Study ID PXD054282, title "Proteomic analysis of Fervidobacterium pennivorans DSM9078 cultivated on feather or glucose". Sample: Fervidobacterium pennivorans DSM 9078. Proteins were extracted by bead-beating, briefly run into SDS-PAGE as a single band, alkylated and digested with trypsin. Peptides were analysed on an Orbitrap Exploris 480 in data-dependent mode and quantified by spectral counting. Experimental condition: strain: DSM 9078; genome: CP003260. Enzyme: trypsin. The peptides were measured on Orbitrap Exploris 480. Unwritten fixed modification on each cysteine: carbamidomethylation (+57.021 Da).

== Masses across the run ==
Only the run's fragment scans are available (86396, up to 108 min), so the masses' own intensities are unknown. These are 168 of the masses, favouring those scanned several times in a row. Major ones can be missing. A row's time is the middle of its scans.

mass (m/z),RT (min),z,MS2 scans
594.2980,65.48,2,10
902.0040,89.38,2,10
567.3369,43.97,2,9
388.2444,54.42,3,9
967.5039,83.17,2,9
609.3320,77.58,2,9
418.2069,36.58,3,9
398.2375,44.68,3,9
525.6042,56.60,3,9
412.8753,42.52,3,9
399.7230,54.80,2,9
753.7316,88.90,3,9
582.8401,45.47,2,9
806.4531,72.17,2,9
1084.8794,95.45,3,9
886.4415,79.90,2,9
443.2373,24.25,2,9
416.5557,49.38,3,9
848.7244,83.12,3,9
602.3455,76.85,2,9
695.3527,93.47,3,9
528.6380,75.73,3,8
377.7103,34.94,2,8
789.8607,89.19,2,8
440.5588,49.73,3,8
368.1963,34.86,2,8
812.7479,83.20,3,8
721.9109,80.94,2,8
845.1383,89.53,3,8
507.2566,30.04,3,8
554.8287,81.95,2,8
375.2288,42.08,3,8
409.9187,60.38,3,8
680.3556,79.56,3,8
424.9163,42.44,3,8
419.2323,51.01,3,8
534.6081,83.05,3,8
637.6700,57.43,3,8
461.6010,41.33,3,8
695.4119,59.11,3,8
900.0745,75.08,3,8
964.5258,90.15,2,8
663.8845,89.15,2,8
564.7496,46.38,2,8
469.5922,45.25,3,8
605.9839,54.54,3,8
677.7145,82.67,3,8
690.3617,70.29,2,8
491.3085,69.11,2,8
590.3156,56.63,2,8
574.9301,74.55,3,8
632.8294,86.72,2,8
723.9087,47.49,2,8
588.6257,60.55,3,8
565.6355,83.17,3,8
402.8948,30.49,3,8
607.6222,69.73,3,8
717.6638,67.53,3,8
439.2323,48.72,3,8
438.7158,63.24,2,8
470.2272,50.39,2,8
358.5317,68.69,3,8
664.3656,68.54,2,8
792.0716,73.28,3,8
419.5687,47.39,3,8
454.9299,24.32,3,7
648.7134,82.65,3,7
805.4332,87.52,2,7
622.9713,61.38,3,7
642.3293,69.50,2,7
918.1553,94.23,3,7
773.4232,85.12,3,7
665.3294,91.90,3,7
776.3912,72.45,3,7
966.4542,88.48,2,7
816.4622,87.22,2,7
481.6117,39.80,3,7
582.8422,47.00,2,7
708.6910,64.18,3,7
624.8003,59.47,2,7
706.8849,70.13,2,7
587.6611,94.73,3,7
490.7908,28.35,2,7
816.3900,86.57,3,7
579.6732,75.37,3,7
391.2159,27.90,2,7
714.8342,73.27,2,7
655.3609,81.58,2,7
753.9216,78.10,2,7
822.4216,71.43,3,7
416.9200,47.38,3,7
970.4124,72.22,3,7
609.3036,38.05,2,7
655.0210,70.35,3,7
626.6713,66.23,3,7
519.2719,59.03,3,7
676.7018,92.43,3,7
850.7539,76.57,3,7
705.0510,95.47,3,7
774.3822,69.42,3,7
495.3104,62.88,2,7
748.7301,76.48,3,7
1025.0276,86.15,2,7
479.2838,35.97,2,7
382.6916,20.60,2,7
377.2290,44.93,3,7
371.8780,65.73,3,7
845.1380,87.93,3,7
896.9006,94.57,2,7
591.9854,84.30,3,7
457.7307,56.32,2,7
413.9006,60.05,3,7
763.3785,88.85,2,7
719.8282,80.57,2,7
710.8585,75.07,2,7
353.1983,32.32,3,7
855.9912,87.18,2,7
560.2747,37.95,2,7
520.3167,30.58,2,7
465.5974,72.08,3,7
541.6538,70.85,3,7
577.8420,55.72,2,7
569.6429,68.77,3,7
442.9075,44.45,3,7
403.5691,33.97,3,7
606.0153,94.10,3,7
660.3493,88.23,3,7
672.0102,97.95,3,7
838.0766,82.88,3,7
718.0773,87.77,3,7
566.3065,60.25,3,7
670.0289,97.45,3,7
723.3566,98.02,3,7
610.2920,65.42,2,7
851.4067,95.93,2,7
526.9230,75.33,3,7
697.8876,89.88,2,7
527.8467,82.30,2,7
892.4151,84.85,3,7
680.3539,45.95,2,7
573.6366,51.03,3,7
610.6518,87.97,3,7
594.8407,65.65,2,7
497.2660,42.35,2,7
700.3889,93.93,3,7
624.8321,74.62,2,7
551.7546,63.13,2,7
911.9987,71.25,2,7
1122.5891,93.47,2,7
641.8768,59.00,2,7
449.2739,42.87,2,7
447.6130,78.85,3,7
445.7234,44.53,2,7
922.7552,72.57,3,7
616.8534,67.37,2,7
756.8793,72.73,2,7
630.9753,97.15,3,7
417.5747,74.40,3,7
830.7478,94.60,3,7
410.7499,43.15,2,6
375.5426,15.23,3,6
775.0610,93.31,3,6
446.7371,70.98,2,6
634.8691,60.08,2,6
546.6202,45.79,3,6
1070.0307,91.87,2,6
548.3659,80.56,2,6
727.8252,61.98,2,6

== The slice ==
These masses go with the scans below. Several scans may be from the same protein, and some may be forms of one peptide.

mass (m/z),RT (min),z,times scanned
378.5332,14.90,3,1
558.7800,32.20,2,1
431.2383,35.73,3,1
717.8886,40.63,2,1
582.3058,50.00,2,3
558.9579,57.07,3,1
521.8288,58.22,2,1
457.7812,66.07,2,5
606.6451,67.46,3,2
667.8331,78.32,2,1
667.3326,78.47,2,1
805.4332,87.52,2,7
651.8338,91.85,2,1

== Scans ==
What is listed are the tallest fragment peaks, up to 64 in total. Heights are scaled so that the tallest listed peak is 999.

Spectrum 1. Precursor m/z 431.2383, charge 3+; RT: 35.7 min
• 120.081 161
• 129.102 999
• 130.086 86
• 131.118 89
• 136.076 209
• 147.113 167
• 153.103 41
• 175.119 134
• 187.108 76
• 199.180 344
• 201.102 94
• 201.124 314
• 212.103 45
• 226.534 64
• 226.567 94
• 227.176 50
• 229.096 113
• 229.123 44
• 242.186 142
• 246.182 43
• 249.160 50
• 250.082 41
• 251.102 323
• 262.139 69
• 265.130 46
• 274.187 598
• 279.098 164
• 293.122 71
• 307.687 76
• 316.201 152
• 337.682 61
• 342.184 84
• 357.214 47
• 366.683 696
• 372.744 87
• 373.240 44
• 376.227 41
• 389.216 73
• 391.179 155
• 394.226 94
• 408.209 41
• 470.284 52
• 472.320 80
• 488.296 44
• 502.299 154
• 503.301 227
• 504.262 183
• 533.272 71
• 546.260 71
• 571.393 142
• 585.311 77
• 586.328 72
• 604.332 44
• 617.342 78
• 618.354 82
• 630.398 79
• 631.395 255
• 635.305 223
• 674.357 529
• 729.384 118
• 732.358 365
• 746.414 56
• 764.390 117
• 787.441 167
Shortlist:
1. LIDYIGENARK (99%)
Interpreted peaks:
- 129.102: y1-H2O
- 130.086: y1-NH3
- 136.076: imm(Y)
- 147.113: y1
- 199.180: a2
- 227.176: b2
- 337.682: y6 2+
- 394.226: y7 2+
- 470.284: y4-H2O
- 488.296: y4
- 533.272: y9 2+
- 617.342: y5
- 618.354: b5
- 674.357: y6
- 787.441: y7
Probably mixed in: DLKLDVR (2+), giving y1 175.119, y2 274.187, b3 357.214, y3 389.216, y4 502.299, y5 630.398

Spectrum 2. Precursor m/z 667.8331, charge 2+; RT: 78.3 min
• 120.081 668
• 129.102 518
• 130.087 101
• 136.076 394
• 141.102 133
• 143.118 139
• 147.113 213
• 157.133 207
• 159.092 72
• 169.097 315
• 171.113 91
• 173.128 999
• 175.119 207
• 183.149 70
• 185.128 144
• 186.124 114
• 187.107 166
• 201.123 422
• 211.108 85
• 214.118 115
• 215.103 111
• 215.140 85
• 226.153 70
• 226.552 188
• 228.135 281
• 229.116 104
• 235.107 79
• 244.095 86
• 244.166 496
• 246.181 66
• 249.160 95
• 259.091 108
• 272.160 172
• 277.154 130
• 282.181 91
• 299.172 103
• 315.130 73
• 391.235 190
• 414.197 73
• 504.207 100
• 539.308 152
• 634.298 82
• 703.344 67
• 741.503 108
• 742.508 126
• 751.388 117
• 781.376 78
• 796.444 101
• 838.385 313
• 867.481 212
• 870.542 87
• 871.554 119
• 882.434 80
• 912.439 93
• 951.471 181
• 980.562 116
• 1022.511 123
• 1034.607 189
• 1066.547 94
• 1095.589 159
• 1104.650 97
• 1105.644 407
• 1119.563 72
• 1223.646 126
Shortlist:
1. DVPALGFAAGMER picked at isotope +1 (95%)
Interpreted peaks:
- 120.081: imm(F)
- 175.119: y1
- 187.107: a2
- 215.103: b2
- 634.298: y6
- 838.385: y8
- 951.471: y9
- 1022.511: y10
- 1119.563: y11

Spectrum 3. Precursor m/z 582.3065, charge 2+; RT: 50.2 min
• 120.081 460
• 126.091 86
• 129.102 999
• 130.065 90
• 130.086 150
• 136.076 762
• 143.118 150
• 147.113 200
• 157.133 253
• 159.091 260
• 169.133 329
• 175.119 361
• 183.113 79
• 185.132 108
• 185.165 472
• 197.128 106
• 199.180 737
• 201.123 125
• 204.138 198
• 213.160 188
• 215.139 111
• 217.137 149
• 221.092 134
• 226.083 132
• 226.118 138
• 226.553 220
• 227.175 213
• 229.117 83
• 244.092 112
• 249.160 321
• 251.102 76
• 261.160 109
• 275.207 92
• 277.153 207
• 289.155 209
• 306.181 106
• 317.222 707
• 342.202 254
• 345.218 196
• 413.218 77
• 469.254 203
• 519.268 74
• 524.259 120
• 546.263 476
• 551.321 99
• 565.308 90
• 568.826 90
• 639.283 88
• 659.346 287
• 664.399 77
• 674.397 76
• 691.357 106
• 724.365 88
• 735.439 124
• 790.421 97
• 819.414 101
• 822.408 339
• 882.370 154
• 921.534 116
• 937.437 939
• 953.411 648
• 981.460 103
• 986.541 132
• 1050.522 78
Relative to scan 1, the neutral mass is about 128.09 Da lighter. Shared peaks include that scan's b2. Moved by the same mass: that scan's y6 to 546.263 (y5 here), y7 to 659.346 (y6 here).
Shortlist:
1. LIDYIGENAR (99%)
Interpreted peaks:
- 136.076: imm(Y)
- 175.119: y1
- 199.180: a2
- 227.175: b2
- 342.202: b3
- 546.263: y5
- 659.346: y6
- 822.408: y7
- 937.437: y8
- 1050.522: y9

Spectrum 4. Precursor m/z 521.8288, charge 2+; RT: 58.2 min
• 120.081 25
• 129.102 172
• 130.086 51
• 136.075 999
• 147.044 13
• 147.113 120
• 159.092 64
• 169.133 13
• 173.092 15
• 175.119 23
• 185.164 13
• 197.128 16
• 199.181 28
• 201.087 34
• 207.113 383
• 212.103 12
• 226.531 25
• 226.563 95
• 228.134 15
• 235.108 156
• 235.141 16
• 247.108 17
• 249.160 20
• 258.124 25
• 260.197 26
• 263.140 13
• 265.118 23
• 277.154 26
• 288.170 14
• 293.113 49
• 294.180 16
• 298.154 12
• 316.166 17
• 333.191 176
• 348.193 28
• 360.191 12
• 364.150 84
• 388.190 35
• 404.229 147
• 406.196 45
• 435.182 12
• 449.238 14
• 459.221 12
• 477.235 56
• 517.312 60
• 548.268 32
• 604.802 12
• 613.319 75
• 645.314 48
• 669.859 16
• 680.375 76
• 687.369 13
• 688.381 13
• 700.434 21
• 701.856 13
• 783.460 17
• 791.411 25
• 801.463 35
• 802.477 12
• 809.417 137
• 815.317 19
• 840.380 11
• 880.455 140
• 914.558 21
Shortlist:
1. KLLDALEIK (85%)
2. LKLTPETLK (5%)
More than one sequence is compatible with the scan.
Interpreted peaks (top candidate):
- 129.102: y1-H2O
- 130.086: y1-NH3
- 147.113: y1
- 260.197: y2
- 688.381: y6
- 783.460: b7
- 801.463: y7
- 914.558: y8
Probably mixed in: YAEYIAWK (2+), giving b2 235.108, y2 333.191, b3 364.150, y3 404.229, y4 517.312, y5 680.375, y6 809.417, y7 880.455

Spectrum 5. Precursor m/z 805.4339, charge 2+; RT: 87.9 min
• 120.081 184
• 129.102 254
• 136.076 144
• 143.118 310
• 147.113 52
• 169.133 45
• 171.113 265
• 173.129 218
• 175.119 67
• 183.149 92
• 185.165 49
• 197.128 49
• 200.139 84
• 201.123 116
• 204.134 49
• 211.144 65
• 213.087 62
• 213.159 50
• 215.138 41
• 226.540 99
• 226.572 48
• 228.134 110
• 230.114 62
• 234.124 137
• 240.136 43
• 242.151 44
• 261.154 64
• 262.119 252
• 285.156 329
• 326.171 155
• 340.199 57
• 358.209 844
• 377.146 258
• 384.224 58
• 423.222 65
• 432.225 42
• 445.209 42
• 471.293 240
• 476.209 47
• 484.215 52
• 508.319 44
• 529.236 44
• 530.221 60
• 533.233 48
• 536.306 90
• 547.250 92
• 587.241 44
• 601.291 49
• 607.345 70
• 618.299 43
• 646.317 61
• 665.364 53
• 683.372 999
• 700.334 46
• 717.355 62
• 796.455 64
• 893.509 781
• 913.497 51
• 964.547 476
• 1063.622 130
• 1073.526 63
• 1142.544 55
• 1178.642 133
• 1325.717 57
Shortlist: no reliable match

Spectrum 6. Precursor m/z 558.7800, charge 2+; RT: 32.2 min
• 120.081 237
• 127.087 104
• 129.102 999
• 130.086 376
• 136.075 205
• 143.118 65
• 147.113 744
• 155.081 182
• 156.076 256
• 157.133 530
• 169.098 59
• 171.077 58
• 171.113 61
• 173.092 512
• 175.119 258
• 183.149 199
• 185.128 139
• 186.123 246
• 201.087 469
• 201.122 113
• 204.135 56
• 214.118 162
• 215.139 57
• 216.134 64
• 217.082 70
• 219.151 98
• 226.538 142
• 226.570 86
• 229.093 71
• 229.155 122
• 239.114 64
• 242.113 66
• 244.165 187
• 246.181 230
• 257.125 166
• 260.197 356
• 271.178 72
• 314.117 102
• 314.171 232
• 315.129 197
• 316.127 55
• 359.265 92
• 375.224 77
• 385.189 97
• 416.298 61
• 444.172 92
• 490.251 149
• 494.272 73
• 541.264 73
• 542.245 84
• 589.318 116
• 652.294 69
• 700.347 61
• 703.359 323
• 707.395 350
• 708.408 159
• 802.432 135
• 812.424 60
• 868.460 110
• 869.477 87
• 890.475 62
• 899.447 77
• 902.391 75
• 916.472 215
Shortlist:
1. AENVNVDDIK (99%)
Interpreted peaks:
- 129.102: y1-H2O
- 130.086: y1-NH3
- 147.113: y1
- 173.092: a2
- 201.087: b2
- 260.197: y2
- 315.129: b3
- 375.224: y3
- 444.172: internal NVDD
- 490.251: y4
- 589.318: y5
- 703.359: y6
- 802.432: y7
- 899.447: y8-NH3
- 916.472: y8

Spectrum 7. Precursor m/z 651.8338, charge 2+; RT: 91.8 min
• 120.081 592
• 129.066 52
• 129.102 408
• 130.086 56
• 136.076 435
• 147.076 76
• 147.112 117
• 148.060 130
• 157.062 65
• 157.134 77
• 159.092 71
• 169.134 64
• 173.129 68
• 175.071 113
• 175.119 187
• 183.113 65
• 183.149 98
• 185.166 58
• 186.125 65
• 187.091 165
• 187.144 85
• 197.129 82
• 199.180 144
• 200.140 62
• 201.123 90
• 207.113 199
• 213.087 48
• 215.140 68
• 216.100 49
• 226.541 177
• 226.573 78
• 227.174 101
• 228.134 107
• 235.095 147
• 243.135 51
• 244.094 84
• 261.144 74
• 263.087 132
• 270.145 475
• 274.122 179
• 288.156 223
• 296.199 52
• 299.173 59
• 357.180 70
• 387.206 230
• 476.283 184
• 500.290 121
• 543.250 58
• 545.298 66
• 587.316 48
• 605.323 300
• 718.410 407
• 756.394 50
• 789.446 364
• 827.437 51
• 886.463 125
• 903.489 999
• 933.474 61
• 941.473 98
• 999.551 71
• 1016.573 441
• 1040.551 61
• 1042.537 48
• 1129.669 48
Shortlist:
1. LCIIIGENELE (80%)
Interpreted peaks:
- 148.060: y1
- 243.135: y2-H2O
- 261.144: y2
- 274.122: b2
- 387.206: b3
- 500.290: b4

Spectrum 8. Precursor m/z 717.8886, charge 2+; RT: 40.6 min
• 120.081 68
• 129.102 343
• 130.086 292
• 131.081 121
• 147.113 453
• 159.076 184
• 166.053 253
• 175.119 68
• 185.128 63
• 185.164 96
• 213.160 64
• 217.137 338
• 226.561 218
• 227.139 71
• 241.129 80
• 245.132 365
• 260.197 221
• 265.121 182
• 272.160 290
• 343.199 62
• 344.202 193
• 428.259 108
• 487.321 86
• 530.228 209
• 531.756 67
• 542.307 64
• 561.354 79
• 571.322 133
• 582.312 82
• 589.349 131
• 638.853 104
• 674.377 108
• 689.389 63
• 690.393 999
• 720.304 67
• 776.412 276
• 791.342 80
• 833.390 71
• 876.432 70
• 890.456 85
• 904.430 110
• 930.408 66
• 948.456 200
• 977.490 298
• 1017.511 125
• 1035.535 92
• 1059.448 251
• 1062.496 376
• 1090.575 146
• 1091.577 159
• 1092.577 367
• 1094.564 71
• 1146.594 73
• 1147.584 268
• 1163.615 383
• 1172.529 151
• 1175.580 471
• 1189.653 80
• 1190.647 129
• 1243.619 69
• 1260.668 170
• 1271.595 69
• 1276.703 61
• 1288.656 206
Shortlist:
1. SAIAGGGRYDNLIK (99%)
Interpreted peaks:
- 129.102: y1-H2O
- 130.086: y1-NH3
- 131.081: a2
- 147.113: y1
- 159.076: b2
- 260.197: y2
- 272.160: b3
- 343.199: b4
- 487.321: y4
- 531.756: b11 2+
- 582.312: y11 2+
- 638.853: y12 2+
- 674.377: y13 2+
- 948.456: b10
- 1062.496: b11
- 1092.577: y10
- 1146.594: y11-NH3
- 1147.584: a12
- 1163.615: y11
- 1175.580: b12
- 1260.668: a13
- 1276.703: y12
- 1288.656: b13

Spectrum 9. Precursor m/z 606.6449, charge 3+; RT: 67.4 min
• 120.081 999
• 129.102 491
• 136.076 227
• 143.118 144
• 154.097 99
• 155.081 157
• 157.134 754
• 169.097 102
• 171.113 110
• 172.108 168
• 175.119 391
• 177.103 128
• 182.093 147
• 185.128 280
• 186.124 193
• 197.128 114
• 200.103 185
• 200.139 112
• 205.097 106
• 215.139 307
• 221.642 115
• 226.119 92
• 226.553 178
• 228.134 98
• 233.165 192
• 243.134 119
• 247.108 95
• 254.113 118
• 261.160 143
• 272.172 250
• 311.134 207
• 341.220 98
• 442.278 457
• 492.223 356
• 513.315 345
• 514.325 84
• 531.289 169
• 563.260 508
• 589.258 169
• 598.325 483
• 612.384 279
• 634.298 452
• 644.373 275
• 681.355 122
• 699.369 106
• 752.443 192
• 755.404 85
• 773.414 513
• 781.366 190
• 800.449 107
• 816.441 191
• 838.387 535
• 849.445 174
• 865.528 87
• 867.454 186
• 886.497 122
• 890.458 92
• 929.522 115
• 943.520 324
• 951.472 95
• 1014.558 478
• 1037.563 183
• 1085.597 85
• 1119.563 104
Shortlist:
1. EIGGKDVPALGFAAGMER (99%)
Interpreted peaks:
- 120.081: imm(F)
- 175.119: y1
- 200.103: internal AAG
- 215.139: a2
- 228.134: internal IGG
- 243.134: b2
- 492.223: y4
- 563.260: y5
- 634.298: y6
- 681.355: b7-H2O
- 699.369: b7
- 781.366: y7
- 838.387: y8
- 849.445: b9-H2O
- 867.454: b9
- 951.472: y9
- 1037.563: b11
- 1119.563: y11
Probably mixed in: AIEEGKYVIGM[+15.9949]VAPAVR (3+), giving b2 185.128, y4 442.278, y5 513.315, y6 612.384, y8 816.441, b8 890.458, y9 929.522

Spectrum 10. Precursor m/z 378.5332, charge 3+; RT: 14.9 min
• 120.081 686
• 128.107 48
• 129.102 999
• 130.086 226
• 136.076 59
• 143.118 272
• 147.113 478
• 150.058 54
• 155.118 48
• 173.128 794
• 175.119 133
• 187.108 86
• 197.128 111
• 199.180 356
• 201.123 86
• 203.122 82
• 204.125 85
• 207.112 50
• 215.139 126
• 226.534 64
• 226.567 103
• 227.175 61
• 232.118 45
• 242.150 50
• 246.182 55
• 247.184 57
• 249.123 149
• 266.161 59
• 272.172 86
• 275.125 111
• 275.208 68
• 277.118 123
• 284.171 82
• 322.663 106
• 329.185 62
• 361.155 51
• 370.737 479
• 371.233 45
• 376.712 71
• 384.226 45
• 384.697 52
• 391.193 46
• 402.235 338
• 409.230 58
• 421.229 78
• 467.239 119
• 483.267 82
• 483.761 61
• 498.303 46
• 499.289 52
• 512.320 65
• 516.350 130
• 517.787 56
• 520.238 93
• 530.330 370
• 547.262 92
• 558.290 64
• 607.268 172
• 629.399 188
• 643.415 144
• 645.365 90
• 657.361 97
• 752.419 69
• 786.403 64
Shortlist:
1. TVFEVHHHK (99%)
Interpreted peaks:
- 120.081: imm(F)
- 129.102: y1-H2O
- 130.086: y1-NH3
- 147.113: y1
- 173.128: a2
- 201.123: b2
- 266.161: y2-H2O
- 284.171: y2
- 329.185: y5 2+
- 384.697: y6-H2O 2+
- 421.229: y3
- 467.239: y7 2+
- 558.290: y4
- 657.361: y5
- 786.403: y6

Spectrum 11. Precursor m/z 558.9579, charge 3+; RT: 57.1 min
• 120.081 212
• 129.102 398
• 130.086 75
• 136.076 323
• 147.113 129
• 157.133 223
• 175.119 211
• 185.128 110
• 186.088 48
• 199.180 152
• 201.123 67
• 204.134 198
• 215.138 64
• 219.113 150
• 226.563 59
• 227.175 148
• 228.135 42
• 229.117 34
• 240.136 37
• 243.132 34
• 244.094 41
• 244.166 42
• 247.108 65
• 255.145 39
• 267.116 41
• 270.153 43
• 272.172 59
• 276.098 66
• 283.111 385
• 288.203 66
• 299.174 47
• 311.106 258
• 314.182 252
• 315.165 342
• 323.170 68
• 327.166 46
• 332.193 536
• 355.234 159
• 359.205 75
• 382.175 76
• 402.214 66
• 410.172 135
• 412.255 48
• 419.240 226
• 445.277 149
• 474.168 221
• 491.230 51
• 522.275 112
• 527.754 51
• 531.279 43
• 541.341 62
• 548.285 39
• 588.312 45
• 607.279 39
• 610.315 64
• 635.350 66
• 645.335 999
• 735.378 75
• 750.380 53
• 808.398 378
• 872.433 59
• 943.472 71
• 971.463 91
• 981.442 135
Shortlist:
1. INEVYIAHFGGEAVR (90%)
Interpreted peaks:
- 120.081: imm(F)
- 136.076: imm(Y)
- 175.119: y1
- 228.135: b2
- 588.312: y6
- 610.315: y11 2+
- 735.378: y7
- 872.433: y8
- 943.472: y9
Probably mixed in: M[+15.9949]YYPEPFR (2+), giving b2 311.106, y3 419.240, b3 474.168, y4 548.285, y5 645.335, y6 808.398, y7 971.463

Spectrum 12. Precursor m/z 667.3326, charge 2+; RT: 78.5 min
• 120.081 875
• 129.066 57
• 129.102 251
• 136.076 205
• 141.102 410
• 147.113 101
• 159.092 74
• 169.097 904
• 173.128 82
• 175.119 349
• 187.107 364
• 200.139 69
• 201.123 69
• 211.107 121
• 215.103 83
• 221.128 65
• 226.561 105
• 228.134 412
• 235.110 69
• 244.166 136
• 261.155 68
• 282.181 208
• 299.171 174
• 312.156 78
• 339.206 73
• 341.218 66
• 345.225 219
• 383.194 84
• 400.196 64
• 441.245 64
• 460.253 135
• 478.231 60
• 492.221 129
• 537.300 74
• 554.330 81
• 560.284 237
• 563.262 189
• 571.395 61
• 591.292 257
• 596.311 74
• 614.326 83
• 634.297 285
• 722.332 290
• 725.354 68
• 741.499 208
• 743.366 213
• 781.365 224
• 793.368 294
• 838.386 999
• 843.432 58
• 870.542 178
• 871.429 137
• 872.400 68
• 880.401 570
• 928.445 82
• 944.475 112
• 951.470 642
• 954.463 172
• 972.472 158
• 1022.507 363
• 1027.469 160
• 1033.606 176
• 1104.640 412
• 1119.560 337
Against scan 9, the neutral mass is about 484.26 Da lighter. Shared peaks include that scan's y1, y4, y5, y6, y7, y8, y9 and y11. Shifted by that mass: scan 9's b7 to 215.103 (b2 here), b9 to 383.194 (b4 here).
Shortlist:
1. DVPALGFAAGMER (99%)
Interpreted peaks:
- 120.081: imm(F)
- 175.119: y1
- 187.107: a2
- 215.103: b2
- 282.181: internal PAL
- 312.156: b3
- 383.194: b4
- 492.221: y4
- 560.284: y11 2+
- 563.262: y5
- 634.297: y6
- 781.365: y7
- 838.386: y8
- 951.470: y9
- 1022.507: y10
- 1119.560: y11
Probably mixed in: VQAYEGIVIAIR (2+), giving b2 228.134, b3 299.171, y5 571.395, y7 741.499, y8 870.542, y9 1033.606, y10 1104.640

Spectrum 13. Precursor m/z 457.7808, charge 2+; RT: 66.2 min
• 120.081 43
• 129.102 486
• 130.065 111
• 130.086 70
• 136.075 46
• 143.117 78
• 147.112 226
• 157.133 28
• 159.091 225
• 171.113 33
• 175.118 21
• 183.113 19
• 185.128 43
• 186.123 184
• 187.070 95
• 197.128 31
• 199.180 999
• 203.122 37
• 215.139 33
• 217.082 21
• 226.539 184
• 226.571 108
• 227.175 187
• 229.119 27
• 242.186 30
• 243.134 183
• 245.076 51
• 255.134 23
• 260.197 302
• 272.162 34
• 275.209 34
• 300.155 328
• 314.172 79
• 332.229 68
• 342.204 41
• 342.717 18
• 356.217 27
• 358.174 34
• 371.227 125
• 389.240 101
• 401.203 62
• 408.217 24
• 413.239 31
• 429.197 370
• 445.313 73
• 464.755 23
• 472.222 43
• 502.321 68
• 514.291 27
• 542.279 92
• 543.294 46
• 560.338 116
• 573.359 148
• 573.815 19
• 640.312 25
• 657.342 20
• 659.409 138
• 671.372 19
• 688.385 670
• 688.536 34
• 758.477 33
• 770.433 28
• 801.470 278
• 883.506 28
Compared with scan 4, the neutral mass is about 128.10 Da lighter. Shared peaks include scan 4's y1, y2, y6 and y7.
Shortlist:
1. LLDALEIK (99%)
Interpreted peaks:
- 129.102: y1-H2O
- 130.086: y1-NH3
- 147.112: y1
- 157.133: internal AL-CO
- 185.128: internal AL
- 187.070: internal DA
- 199.180: a2
- 215.139: internal LE-CO
- 227.175: b2
- 229.119: internal LD
- 242.186: y2-H2O
- 243.134: internal LE
- 260.197: y2
- 300.155: internal LDA
- 314.172: internal ALE
- 342.204: b3
- 356.217: internal LEI
- 371.227: y3-H2O
- 389.240: y3
- 413.239: b4
- 429.197: internal DALE
- 502.321: y4
- 573.359: y5
- 688.385: y6
- 801.470: y7

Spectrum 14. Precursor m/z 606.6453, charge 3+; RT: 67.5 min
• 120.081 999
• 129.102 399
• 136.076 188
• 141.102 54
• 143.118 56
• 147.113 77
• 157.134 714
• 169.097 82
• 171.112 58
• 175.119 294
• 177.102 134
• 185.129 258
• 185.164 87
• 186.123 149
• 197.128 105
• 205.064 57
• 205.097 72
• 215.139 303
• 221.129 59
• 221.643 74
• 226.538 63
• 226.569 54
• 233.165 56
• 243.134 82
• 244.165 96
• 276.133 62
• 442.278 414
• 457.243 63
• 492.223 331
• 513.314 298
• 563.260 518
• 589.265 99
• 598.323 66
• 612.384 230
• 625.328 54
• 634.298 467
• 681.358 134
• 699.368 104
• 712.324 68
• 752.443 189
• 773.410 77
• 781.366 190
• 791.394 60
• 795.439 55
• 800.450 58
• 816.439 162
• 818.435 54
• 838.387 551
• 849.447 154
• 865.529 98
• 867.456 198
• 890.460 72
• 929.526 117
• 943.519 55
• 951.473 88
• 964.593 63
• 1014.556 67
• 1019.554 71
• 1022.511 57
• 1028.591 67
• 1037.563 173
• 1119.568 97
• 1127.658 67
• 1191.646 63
Same precursor as scan 9 and at about the same time. Recurring here: that scan's y1, y4, y5, y6, y7, y8, y9 and y11.
Shortlist:
1. EIGGKDVPALGFAAGMER (99%)
Interpreted peaks:
- 120.081: imm(F)
- 141.102: internal PA-CO
- 143.118: internal IG-CO
- 169.097: internal PA
- 171.112: internal IG
- 175.119: y1
- 177.102: internal GF-CO
- 186.123: internal GK
- 197.128: internal VP
- 205.097: internal GF
- 215.139: a2
- 243.134: b2
- 276.133: internal GFA
- 492.223: y4
- 563.260: y5
- 634.298: y6
- 681.358: b7-H2O
- 699.368: b7
- 781.366: y7
- 838.387: y8
- 849.447: b9-H2O
- 867.456: b9
- 951.473: y9
- 1019.554: b11-H2O
- 1022.511: y10
- 1037.563: b11
- 1119.568: y11
Probably mixed in: AIEEGKYVIGM[+15.9949]VAPAVR (3+), giving b2 185.129, y4 442.278, y5 513.314, y6 612.384, b7 791.394, y8 816.439, b8 890.460, y9 929.526, y10 1028.591

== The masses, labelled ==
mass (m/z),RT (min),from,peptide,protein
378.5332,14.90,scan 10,TVFEVHHHK,hisS
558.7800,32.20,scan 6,AENVNVDDIK,hisS
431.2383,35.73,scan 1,LIDYIGENARK,hisS
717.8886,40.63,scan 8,SAIAGGGRYDNLIK,hisS
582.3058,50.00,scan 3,LIDYIGENAR,hisS
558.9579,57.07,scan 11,INEVYIAHFGGEAVR,hisS
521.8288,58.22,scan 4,KLLDALEIK,hisS
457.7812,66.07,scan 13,LLDALEIK,hisS
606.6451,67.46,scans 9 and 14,EIGGKDVPALGFAAGMER,hisS
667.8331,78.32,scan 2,DVPALGFAAGMER picked at isotope +1,hisS
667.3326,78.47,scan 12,DVPALGFAAGMER,hisS
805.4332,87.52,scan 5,unknown,-
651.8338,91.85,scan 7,LCIIIGENELE (uncertain),"hisS, if the peptide is right"

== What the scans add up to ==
- Scans 1, 2, 3, 4, 6, 8, 9, 10, 11, 12, 13 and 14: 10 peptides of Histidine--tRNA ligase (hisS, H9UEH2). These scans cover residues 220-230, 237-245, 262-270, 275-306 and 313-337 of its 421 residues. Scan 7 may belong here too.